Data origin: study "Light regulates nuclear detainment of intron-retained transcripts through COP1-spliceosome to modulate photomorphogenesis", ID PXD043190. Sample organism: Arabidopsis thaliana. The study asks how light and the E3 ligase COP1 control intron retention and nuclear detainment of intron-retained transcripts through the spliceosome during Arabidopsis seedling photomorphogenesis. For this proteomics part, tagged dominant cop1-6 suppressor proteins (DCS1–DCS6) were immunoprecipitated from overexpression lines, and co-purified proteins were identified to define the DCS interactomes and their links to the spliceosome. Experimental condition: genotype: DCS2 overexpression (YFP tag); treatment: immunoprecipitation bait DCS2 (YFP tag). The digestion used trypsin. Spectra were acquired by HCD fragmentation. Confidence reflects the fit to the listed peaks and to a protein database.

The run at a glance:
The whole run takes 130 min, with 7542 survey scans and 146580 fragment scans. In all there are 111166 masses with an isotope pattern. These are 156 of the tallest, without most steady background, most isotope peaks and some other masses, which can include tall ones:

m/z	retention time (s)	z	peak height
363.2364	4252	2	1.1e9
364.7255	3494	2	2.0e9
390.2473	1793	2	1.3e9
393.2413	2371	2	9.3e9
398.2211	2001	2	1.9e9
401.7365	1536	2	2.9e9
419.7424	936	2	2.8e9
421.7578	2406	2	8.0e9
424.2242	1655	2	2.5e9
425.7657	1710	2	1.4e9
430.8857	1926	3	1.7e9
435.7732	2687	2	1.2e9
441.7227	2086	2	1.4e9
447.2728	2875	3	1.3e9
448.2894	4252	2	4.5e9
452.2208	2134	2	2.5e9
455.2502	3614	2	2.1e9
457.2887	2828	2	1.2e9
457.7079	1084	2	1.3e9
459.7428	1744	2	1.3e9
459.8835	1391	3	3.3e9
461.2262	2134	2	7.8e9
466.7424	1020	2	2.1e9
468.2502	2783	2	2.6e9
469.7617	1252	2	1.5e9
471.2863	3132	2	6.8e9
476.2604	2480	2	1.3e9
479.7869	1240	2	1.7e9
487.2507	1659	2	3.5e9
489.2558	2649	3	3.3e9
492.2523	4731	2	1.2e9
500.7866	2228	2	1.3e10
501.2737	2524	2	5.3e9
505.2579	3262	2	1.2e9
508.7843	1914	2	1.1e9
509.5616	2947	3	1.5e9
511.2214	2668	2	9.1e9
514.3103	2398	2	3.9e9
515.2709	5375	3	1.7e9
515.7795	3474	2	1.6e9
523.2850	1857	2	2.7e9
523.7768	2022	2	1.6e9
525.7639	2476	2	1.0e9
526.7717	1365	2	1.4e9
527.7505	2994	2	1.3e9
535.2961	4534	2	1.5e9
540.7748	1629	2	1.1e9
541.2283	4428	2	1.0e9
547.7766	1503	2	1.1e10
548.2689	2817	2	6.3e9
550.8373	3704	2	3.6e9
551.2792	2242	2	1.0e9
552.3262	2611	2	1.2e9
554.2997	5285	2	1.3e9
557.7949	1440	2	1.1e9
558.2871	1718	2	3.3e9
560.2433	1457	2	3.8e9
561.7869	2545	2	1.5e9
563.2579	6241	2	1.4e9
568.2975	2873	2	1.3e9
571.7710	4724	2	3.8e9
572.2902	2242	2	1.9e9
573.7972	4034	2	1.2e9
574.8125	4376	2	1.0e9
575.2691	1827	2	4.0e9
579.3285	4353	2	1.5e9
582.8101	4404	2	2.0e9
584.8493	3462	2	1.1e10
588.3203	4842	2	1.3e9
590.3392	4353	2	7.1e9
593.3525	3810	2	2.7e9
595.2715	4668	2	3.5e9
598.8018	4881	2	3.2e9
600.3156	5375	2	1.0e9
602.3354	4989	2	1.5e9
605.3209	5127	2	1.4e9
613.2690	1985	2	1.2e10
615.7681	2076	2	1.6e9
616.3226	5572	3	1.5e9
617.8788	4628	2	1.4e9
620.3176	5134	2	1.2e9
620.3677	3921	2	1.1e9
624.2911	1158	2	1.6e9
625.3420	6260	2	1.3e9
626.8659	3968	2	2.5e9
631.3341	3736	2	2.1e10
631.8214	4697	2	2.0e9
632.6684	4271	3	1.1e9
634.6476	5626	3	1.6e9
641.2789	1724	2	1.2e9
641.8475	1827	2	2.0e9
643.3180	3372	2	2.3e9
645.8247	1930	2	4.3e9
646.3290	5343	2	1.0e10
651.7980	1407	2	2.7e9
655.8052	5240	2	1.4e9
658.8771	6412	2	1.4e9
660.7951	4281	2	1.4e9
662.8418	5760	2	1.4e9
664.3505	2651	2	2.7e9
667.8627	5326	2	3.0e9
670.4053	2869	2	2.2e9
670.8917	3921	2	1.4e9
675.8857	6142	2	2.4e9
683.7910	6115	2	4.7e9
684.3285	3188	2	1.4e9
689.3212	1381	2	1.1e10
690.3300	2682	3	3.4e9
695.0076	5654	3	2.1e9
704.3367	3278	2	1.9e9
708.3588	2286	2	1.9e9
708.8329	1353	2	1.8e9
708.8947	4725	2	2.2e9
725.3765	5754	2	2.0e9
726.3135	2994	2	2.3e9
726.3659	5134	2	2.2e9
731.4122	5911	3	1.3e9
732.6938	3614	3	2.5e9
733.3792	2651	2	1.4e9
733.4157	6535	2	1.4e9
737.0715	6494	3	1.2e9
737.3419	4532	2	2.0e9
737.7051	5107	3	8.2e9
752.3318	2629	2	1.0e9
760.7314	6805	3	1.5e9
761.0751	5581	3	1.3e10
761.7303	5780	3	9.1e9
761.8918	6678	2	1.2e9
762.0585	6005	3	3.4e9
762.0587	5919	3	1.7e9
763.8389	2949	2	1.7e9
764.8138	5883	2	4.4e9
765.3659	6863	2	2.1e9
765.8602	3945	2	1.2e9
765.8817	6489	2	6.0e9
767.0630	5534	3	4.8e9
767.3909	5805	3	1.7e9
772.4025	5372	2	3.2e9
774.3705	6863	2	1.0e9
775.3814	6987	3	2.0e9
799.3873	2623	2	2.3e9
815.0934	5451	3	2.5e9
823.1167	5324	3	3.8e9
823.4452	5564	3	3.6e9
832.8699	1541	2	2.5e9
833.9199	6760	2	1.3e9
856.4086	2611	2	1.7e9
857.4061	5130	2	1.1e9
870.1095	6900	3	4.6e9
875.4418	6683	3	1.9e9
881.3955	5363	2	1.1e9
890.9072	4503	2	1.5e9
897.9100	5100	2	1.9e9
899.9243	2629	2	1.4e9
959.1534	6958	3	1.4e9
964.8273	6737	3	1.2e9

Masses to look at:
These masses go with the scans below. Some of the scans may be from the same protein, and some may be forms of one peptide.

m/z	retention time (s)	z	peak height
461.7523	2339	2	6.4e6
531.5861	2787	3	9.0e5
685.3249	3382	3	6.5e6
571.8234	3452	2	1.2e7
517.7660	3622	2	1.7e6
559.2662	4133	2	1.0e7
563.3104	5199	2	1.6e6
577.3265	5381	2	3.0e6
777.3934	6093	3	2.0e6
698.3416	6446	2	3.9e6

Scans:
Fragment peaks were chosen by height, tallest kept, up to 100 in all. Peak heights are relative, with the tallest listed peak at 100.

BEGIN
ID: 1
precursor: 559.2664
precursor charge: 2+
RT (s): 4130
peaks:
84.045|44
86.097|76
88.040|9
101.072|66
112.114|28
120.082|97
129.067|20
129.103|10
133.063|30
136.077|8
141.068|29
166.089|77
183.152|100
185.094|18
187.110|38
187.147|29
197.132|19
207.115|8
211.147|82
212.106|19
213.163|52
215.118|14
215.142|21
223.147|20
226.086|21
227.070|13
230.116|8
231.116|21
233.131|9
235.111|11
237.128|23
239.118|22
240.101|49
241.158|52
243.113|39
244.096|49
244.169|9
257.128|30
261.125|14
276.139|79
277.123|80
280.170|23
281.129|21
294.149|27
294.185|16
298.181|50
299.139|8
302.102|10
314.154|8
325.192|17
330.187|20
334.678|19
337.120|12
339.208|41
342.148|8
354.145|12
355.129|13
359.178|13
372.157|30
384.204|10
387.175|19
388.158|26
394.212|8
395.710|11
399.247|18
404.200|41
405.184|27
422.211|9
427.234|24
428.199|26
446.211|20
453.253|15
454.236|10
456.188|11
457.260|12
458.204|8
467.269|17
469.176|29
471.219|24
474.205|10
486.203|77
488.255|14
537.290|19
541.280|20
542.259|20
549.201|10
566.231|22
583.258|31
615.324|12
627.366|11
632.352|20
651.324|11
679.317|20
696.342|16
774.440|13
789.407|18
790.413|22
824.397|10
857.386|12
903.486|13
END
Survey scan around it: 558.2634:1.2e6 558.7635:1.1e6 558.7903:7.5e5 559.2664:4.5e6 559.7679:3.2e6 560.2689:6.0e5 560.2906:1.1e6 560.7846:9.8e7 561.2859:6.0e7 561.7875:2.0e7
Matches:
* DQQNPIQQF - 0.99
Peak identities: 120.082 = imm F, 277.123 = y2-NH3, 276.139 = y2-H2O, 486.203 = b4, 166.089 = y1, 86.097 = imm L/I, 101.072 = imm Q, 244.096 = b2, 84.045 = imm Q-NH3, 339.208 = internal-PIQ, 404.200 = y3-H2O, 583.258 = b5, 372.157 = b3, 469.176 = b4-NH3, 294.149 = y2, 405.184 = y3-NH3, 566.231 = b5-NH3, 226.086 = b2-H2O, 679.317 = b6-NH3, 632.352 = y5, 325.192 = internal-NPI, 467.269 = internal-PIQQ, 696.342 = b6, 453.253 = internal-QNPI, 355.129 = b3-NH3, 227.070 = b2-NH3, 615.324 = y5-NH3, 354.145 = b3-H2O, 824.397 = b7, 88.040 = a1, 422.211 = y3, 458.204 = a4

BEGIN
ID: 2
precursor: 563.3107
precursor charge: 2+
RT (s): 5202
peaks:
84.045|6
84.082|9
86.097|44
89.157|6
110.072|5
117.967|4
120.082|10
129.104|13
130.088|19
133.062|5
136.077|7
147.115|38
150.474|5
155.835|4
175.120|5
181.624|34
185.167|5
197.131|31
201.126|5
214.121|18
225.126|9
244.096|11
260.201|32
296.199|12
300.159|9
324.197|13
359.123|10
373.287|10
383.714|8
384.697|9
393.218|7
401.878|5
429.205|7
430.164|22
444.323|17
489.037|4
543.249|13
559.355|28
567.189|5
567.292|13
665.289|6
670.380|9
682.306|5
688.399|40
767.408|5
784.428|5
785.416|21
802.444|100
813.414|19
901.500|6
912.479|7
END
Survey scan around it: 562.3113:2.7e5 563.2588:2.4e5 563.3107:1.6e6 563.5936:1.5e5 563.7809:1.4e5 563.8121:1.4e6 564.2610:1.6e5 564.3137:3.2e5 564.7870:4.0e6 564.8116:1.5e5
Matches:
* [Gln->pyro-Glu]-QLVNEDAIIK - 0.99
Peak identities: 802.444 = y7, 86.097 = imm L/I, 688.399 = y6, 147.115 = y1, 260.201 = y2, 197.131 = a2, 559.355 = y5, 430.164 = internal-NEDA, 785.416 = y7-NH3, 130.088 = y1-NH3, 214.121 = internal-VN, 444.323 = y4, 324.197 = b3, 129.104 = y1-H2O, 567.292 = b5, 296.199 = a3, 244.096 = internal-NE, 373.287 = y3, 359.123 = internal-NED, 670.380 = y6-H2O, 84.082 = imm K-NH3, 300.159 = internal-DAI, 225.126 = b2, 393.218 = y7-NH3 2+, 429.205 = internal-EDAI, 84.045 = a1, 901.500 = y8, 665.289 = b6-NH3, 784.428 = y7-H2O, 682.306 = b6

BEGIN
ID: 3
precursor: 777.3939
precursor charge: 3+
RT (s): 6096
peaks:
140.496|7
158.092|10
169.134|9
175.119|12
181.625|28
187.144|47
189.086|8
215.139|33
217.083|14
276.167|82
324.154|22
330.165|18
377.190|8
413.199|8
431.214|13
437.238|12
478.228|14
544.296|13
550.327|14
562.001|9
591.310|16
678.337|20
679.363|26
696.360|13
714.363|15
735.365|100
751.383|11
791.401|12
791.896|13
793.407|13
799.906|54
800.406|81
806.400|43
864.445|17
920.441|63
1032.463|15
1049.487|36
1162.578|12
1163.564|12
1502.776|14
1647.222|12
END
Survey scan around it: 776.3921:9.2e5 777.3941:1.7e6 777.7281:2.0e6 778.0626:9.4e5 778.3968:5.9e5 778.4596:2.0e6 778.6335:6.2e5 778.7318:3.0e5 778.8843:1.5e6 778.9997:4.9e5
Matches:
* TLSELSTPPELLENAGSLSDTR - 0.50
* TISELSTPPELLENAGSLSDTR - 0.50
Peak identities (first sequence): 735.365 = y7, 276.167 = y2, 800.406 = y15 2+ isotope, 920.441 = y9, 799.906 = y15 2+, 187.144 = a2, 806.400 = y8, 1049.487 = y10, 215.139 = b2, 679.363 = internal-PPELLE, 324.154 = internal-PPE, 678.337 = y6, 330.165 = internal-LSE, 591.310 = y5, 1032.463 = y10-NH3, 714.363 = b7-H2O, 550.327 = internal-PPELL, 217.083 = internal-SE, 478.228 = y4, 431.214 = b4, 544.296 = b5, 696.360 = internal-PELLEN, 791.896 = y15-NH3 2+ isotope, 1162.578 = y11, 791.401 = y15-NH3 2+, 175.119 = y1, 437.238 = internal-PPEL, 751.383 = y14 2+, 158.092 = y1-NH3, 413.199 = b4-H2O, 189.086 = internal-ST

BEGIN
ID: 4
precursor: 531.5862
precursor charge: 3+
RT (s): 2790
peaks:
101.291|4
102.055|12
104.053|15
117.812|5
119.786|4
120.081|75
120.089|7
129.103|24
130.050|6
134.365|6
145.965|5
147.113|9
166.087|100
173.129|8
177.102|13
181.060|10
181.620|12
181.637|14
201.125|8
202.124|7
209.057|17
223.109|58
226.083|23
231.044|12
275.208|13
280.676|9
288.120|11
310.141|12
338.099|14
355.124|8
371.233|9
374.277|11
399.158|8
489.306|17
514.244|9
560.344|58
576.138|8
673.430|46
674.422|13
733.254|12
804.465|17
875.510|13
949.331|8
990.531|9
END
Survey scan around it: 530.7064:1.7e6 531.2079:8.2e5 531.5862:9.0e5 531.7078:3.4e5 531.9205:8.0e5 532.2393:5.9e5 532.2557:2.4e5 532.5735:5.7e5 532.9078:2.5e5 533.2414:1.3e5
Matches:
* ENEETDAMLADVKK - 0.99
Peak identities: 560.344 = y5, 673.430 = y6, 129.103 = y1-H2O, 226.083 = b2-H2O, 804.465 = y7, 489.306 = y4, 104.053 = imm M, 275.208 = y2, 875.510 = y8, 102.055 = a1, 374.277 = y3, 288.120 = internal-TDA, 280.676 = y5 2+, 147.113 = y1, 990.531 = y9, 355.124 = b3-H2O

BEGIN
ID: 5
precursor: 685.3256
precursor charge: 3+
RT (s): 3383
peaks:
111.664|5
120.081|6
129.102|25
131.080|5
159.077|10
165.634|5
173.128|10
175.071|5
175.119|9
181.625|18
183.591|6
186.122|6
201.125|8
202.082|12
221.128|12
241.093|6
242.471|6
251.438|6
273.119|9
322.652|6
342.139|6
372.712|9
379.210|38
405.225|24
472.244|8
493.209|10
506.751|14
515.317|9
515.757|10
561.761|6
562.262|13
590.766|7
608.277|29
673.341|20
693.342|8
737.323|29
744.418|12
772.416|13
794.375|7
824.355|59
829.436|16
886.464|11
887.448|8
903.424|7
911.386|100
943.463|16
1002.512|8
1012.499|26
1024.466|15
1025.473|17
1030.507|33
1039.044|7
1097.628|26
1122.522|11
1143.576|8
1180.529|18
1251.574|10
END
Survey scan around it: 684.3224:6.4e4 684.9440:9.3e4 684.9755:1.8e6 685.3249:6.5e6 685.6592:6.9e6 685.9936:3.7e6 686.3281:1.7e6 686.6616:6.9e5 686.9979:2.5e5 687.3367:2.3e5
Matches:
* TFRPGNVGGGSLSSENDGFR - 0.99
Peak identities: 911.386 = y8, 824.355 = y7, 379.210 = y3, 1030.507 = b11, 608.277 = y5, 737.323 = y6, 1012.499 = b11-H2O, 405.225 = b3, 673.341 = b6, 1025.473 = y9 isotope, 829.436 = b8, 943.463 = b10, 1024.466 = y9, 506.751 = b11-H2O 2+, 772.416 = b7, 744.418 = a7, 221.128 = a2, 202.082 = internal-GGS, 886.464 = b9, 515.757 = b11 2+, 173.128 = internal-SL-CO, 175.119 = y1, 1143.576 = b12, 201.125 = internal-SL, 1002.512 = a11, 472.244 = b10 2+, 903.424 = y18 2+, 120.081 = imm F, 175.071 = internal-SS

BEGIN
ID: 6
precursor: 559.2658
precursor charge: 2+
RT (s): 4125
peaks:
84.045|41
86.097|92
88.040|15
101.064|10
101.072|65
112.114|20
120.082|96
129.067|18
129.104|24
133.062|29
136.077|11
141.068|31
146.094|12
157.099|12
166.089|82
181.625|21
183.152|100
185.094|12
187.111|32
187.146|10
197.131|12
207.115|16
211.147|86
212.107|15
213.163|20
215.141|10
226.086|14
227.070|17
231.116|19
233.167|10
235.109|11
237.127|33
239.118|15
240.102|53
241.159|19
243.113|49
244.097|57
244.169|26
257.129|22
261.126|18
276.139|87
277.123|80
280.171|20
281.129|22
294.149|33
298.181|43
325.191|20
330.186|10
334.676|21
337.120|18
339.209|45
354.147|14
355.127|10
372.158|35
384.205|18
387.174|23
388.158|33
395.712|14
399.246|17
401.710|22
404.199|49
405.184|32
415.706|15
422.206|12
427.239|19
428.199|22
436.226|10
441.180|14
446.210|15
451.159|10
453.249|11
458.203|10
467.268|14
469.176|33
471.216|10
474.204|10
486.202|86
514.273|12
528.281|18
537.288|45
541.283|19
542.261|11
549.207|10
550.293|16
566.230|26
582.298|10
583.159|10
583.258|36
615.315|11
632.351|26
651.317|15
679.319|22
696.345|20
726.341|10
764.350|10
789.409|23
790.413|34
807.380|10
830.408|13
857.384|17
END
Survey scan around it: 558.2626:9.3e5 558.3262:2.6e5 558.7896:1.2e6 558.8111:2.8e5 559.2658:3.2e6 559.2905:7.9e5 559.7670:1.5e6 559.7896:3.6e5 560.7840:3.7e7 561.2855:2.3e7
Same precursor as scan 1 and at about the same time. The peaks in common include that scan's b3, b4, b5, b6, y1, y2, y3 and y5.
Matches:
* DQQNPIQQF - 0.99
Peak identities: 120.082 = imm F, 86.097 = imm L/I, 276.139 = y2-H2O, 486.202 = b4, 166.089 = y1, 277.123 = y2-NH3, 101.072 = imm Q, 244.097 = b2, 404.199 = y3-H2O, 339.209 = internal-PIQ, 84.045 = imm Q-NH3, 583.258 = b5, 372.158 = b3, 469.176 = b4-NH3, 294.149 = y2, 405.184 = y3-NH3, 566.230 = b5-NH3, 632.351 = y5, 679.319 = b6-NH3, 696.345 = b6, 325.191 = internal-NPI, 227.070 = b2-NH3, 88.040 = a1, 354.147 = b3-H2O, 467.268 = internal-PIQQ, 226.086 = b2-H2O, 422.206 = y3, 355.127 = b3-NH3, 458.203 = a4, 807.380 = b7-NH3

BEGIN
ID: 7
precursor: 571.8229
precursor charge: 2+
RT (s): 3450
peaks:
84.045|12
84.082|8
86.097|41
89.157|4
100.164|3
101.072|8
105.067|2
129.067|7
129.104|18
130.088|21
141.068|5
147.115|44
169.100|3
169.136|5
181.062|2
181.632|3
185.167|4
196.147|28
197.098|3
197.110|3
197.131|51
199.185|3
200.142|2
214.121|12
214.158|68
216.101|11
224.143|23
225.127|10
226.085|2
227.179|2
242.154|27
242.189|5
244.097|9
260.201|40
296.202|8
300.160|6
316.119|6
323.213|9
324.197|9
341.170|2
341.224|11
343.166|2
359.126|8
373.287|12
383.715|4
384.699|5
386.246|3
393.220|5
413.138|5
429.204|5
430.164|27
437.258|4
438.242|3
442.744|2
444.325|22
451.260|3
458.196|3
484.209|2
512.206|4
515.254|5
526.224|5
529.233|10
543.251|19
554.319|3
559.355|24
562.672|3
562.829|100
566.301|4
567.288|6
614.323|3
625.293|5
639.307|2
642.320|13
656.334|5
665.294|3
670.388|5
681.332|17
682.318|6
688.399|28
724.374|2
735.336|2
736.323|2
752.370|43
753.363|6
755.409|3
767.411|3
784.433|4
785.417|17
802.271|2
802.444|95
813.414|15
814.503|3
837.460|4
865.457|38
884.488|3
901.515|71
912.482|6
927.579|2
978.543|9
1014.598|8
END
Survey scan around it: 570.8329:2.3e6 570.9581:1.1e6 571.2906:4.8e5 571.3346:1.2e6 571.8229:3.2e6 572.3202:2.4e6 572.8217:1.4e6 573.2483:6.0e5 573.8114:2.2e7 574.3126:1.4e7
Against scan 2, this peptide measures about 17.02 Da heavier. Shared peaks include that scan's y1, y2, y3, y4, y5, y6, y7 and y8. Moved by the same mass: that scan's b2 to 242.154, b3 to 341.224.
Matches:
* QLVNEDAIIK - 0.99
Peak identities: 562.829 = p-H2O 2+, 802.444 = y7, 901.515 = y8, 214.158 = a2, 147.115 = y1, 752.370 = b7-H2O, 86.097 = imm L/I, 260.201 = y2, 865.457 = b8-H2O, 688.399 = y6, 430.164 = internal-NEDA, 242.154 = b2, 559.355 = y5, 224.143 = b2-H2O, 444.325 = y4, 130.088 = y1-NH3, 129.104 = y1-H2O, 681.332 = b6-H2O, 785.417 = y7-NH3, 373.287 = y3, 214.121 = internal-VN, 84.045 = imm E-H2O, 341.224 = b3, 216.101 = internal-NE-CO, 225.127 = b2-NH3, 324.197 = b3-NH3, 323.213 = b3-H2O, 244.097 = internal-NE, 978.543 = b9-H2O, 84.082 = imm K-NH3, 359.126 = internal-NED, 1014.598 = y9, 101.072 = a1, 567.288 = b5-NH3, 300.160 = internal-DAI, 316.119 = internal-EDA, 682.318 = b6-NH3, 429.204 = internal-EDAI, 670.388 = y6-H2O, 242.189 = y2-H2O, 437.258 = b4-H2O, 566.301 = b5-H2O, 784.433 = y7-H2O, 884.488 = y8-NH3, 451.260 = y8 2+, 458.196 = internal-VNED, 438.242 = b4-NH3, 199.185 = internal-II-CO, 343.166 = internal-VNE, 227.179 = internal-II, 442.744 = y8-NH3 2+, 226.085 = internal-NE-H2O

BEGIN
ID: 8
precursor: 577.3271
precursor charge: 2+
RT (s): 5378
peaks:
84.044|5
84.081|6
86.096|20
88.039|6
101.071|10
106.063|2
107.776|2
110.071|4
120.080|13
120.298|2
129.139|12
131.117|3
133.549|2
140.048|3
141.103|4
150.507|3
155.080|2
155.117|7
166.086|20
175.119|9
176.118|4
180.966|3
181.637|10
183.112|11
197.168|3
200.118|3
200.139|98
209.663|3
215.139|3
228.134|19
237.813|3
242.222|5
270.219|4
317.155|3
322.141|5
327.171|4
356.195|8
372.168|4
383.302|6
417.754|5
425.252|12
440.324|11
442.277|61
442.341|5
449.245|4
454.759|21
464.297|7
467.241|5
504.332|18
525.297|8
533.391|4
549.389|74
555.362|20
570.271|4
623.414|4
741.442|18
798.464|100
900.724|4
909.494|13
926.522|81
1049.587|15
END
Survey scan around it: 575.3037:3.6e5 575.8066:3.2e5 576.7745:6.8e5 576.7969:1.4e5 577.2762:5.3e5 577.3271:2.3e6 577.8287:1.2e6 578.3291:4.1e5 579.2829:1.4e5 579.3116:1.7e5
Matches:
* NIQGWLPGLR - 0.99
Peak identities: 798.464 = y7, 200.139 = a2, 926.522 = y8, 442.277 = y4, 86.096 = imm L/I, 555.362 = y5, 228.134 = b2, 741.442 = y6, 909.494 = y8-NH3, 425.252 = y4-NH3, 101.071 = imm Q, 175.119 = y1, 356.195 = b3, 84.044 = imm Q-NH3, 372.168 = internal-QGW, 155.080 = internal-PG

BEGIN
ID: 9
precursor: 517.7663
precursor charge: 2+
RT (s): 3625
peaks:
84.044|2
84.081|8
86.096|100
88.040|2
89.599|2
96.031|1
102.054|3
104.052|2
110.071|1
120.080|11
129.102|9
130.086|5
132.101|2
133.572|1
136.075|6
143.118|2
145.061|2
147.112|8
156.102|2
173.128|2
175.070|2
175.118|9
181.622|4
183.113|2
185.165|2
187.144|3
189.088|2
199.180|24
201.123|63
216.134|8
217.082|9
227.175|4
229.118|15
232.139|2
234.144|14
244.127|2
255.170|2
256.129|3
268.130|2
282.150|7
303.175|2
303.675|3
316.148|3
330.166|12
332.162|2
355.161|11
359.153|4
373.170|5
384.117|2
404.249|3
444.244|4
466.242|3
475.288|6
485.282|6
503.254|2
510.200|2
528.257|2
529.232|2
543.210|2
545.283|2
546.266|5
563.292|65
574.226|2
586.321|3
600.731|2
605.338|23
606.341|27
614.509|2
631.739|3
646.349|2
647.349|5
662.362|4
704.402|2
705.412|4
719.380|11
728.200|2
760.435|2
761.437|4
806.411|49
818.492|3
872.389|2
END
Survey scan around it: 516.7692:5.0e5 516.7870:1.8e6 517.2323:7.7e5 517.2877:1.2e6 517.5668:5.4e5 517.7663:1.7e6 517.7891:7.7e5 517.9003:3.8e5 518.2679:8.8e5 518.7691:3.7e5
Matches:
* DISGVPFGSR - 0.99
Peak identities: 86.096 = imm L/I, 563.292 = y5, 201.123 = a2, 806.411 = y8, 229.118 = b2, 719.380 = y7, 120.080 = imm F, 355.161 = b4-H2O, 175.118 = y1, 282.150 = y5 2+, 373.170 = b4, 546.266 = y5-NH3, 662.362 = y6, 316.148 = b3, 466.242 = y4, 145.061 = internal-SG, 545.283 = y5-H2O, 244.127 = internal-SGV, 88.040 = a1

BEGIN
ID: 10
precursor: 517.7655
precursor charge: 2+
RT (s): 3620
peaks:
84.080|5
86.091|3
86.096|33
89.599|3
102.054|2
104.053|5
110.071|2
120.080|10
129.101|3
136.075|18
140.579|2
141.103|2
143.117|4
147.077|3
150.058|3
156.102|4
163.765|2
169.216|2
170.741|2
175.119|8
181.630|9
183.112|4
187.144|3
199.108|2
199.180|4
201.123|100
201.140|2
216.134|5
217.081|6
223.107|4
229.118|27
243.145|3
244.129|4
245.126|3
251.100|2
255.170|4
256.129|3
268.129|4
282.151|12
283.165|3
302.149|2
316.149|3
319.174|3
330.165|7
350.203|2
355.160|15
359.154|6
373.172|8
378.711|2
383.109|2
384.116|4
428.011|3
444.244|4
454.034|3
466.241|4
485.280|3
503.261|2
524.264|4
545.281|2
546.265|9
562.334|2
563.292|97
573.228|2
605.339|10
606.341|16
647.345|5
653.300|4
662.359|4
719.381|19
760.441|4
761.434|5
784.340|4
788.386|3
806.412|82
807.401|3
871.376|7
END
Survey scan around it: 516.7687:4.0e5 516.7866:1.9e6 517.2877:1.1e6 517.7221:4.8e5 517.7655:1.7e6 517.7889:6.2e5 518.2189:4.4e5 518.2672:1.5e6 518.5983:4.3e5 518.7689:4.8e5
Same precursor as scan 9 and at about the same time. Shared peaks include scan 9's b4, y1, y4, y5, y5 2+, y6, y7 and y8.
Matches:
* DISGVPFGSR - 0.99
Peak identities: 201.123 = a2, 563.292 = y5, 806.412 = y8, 86.096 = imm L/I, 229.118 = b2, 719.381 = y7, 355.160 = b4-H2O, 282.151 = y5 2+, 120.080 = imm F, 546.265 = y5-NH3, 373.172 = b4, 175.119 = y1, 466.241 = y4, 662.359 = y6, 244.129 = internal-SGV, 316.149 = b3, 319.174 = y3, 245.126 = y2-NH3, 545.281 = y5-H2O, 302.149 = y3-NH3

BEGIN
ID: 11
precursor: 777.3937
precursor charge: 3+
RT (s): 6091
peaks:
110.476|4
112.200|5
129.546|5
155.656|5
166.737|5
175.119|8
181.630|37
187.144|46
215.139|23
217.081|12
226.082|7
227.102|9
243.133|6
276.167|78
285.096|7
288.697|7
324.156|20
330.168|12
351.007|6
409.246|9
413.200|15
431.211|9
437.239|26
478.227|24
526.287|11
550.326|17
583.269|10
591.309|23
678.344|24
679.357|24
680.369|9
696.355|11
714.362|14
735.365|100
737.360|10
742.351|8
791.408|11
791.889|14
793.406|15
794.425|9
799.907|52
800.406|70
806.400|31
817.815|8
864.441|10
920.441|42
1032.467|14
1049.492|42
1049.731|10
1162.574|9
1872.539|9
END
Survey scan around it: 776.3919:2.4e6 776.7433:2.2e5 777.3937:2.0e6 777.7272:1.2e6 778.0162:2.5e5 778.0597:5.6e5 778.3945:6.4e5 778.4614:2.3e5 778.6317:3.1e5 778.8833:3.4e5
Matches:
* TLSELSTPPELLENAGSLSDTR - 0.50
* TISELSTPPELLENAGSLSDTR - 0.50
Peak identities (first sequence): 735.365 = y7, 276.167 = y2, 800.406 = y15 2+ isotope, 799.907 = y15 2+, 187.144 = a2, 920.441 = y9, 1049.492 = y10, 806.400 = y8, 437.239 = internal-PPEL, 678.344 = y6, 478.227 = y4, 591.309 = y5, 215.139 = b2, 324.156 = internal-PPE, 550.326 = internal-PPELL, 413.200 = b4-H2O, 714.362 = b7-H2O, 1032.467 = y10-NH3, 217.081 = internal-SE, 330.168 = internal-LSE, 696.355 = internal-PELLEN, 526.287 = b5-H2O, 1162.574 = y11, 431.211 = b4, 227.102 = internal-PE, 175.119 = y1, 243.133 = internal-EL

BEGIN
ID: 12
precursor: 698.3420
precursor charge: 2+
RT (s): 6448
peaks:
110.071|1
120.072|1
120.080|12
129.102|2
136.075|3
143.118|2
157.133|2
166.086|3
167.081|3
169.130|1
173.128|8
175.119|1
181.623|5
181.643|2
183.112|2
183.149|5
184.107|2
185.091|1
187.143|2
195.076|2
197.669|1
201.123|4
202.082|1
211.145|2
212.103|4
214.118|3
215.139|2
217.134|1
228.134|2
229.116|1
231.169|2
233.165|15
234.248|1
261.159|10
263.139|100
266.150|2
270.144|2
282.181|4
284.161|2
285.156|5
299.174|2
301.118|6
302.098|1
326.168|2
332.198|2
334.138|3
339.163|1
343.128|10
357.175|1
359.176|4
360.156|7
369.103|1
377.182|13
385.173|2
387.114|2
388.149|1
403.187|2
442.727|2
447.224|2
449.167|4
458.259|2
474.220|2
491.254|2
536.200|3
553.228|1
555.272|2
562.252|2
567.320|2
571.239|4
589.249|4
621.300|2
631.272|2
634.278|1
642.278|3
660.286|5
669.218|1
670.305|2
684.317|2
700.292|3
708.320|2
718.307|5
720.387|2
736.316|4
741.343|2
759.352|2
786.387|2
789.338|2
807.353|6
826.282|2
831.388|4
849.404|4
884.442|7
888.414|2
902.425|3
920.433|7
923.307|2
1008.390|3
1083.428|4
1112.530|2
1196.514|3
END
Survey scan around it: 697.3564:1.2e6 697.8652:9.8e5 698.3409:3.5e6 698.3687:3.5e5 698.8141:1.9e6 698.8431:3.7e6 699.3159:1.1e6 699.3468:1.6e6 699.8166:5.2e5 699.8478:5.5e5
Matches:
* IFADDSSLAVNPF - 0.99
Peak identities: 263.139 = y2, 233.165 = a2, 377.182 = y3, 120.080 = imm F, 261.159 = b2, 173.128 = internal-SL-CO, 920.433 = b9, 360.156 = y3-NH3, 718.307 = b7-H2O, 285.156 = internal-AVN, 201.123 = internal-SL, 849.404 = b8, 736.316 = b7, 212.103 = internal-NP, 449.167 = internal-FADD, 831.388 = b8-H2O, 214.118 = internal-VN, 902.425 = b9-H2O, 334.138 = internal-FAD, 166.086 = y1, 184.107 = internal-NP-CO, 562.252 = b5, 631.272 = b6-H2O, 447.224 = b4, 332.198 = b3, 183.112 = internal-SL-H2O, 708.320 = a7, 302.098 = internal-ADD

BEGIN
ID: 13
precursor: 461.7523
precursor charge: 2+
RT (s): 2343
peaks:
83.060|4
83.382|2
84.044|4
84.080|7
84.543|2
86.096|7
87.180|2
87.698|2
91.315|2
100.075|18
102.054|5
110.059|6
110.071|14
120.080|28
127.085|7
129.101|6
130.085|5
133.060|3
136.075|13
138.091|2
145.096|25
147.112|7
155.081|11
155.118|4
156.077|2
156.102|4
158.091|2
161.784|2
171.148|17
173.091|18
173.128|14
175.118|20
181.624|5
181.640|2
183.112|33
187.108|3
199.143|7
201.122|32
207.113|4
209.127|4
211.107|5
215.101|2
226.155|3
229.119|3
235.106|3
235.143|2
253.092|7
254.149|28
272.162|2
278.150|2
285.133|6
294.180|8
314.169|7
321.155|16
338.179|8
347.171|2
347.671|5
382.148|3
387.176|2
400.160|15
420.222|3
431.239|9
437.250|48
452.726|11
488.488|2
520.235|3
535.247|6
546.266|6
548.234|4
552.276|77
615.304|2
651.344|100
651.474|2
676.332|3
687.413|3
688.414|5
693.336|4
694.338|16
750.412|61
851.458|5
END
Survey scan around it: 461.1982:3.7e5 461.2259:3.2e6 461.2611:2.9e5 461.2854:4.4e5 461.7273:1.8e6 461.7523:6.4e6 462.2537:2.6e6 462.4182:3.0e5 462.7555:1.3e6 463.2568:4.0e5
Matches:
* ATVVDVYR - 0.99
Peak identities: 651.344 = y5, 552.276 = y4, 750.412 = y6, 437.250 = y3, 183.112 = internal-TV-H2O, 201.122 = internal-TV, 254.149 = b3-H2O, 145.096 = a2, 175.118 = y1, 173.091 = b2, 171.148 = internal-VV-CO, 321.155 = y2-NH3, 173.128 = internal-TV-CO, 136.075 = imm Y, 155.081 = b2-H2O, 338.179 = y2, 314.169 = internal-VVD, 199.143 = internal-VV, 535.247 = y4-NH3, 851.458 = y7, 187.108 = internal-VD-CO, 420.222 = y3-NH3, 272.162 = b3, 215.101 = internal-VD, 158.091 = y1-NH3

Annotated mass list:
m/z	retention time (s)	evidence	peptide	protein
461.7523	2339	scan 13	ATVVDVYR	Nicalin (A0A654FDL4)
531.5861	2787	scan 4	ENEETDAMLADVKK	Nicalin (A0A654FDL4)
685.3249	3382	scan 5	TFRPGNVGGGSLSSENDGFR	Nicalin (A0A654FDL4)
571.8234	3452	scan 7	QLVNEDAIIK	Nicalin (A0A654FDL4)
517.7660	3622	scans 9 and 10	DISGVPFGSR	Nicalin (A0A654FDL4)
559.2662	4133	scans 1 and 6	DQQNPIQQF	HP30-2 (or a close relative)
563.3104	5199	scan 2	[Gln->pyro-Glu]-QLVNEDAIIK	Nicalin (A0A654FDL4)
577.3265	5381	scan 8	NIQGWLPGLR	Nicalin (A0A654FDL4)
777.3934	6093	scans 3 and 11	TLSELSTPPELLENAGSLSDTR (I or L uncertain)	Nicalin (A0A654FDL4)
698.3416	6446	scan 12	IFADDSSLAVNPF	Nicalin (A0A654FDL4)

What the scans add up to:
- Scans 2, 3, 4, 5, 7, 8, 9, 10, 11, 12 and 13: 8 peptides of Nicalin (At3g44330, A0A654FDL4). These scans cover residues 39-46, 51-60, 116-135, 159-172, 206-215, 384-415 and 438-450 of its 565 residues.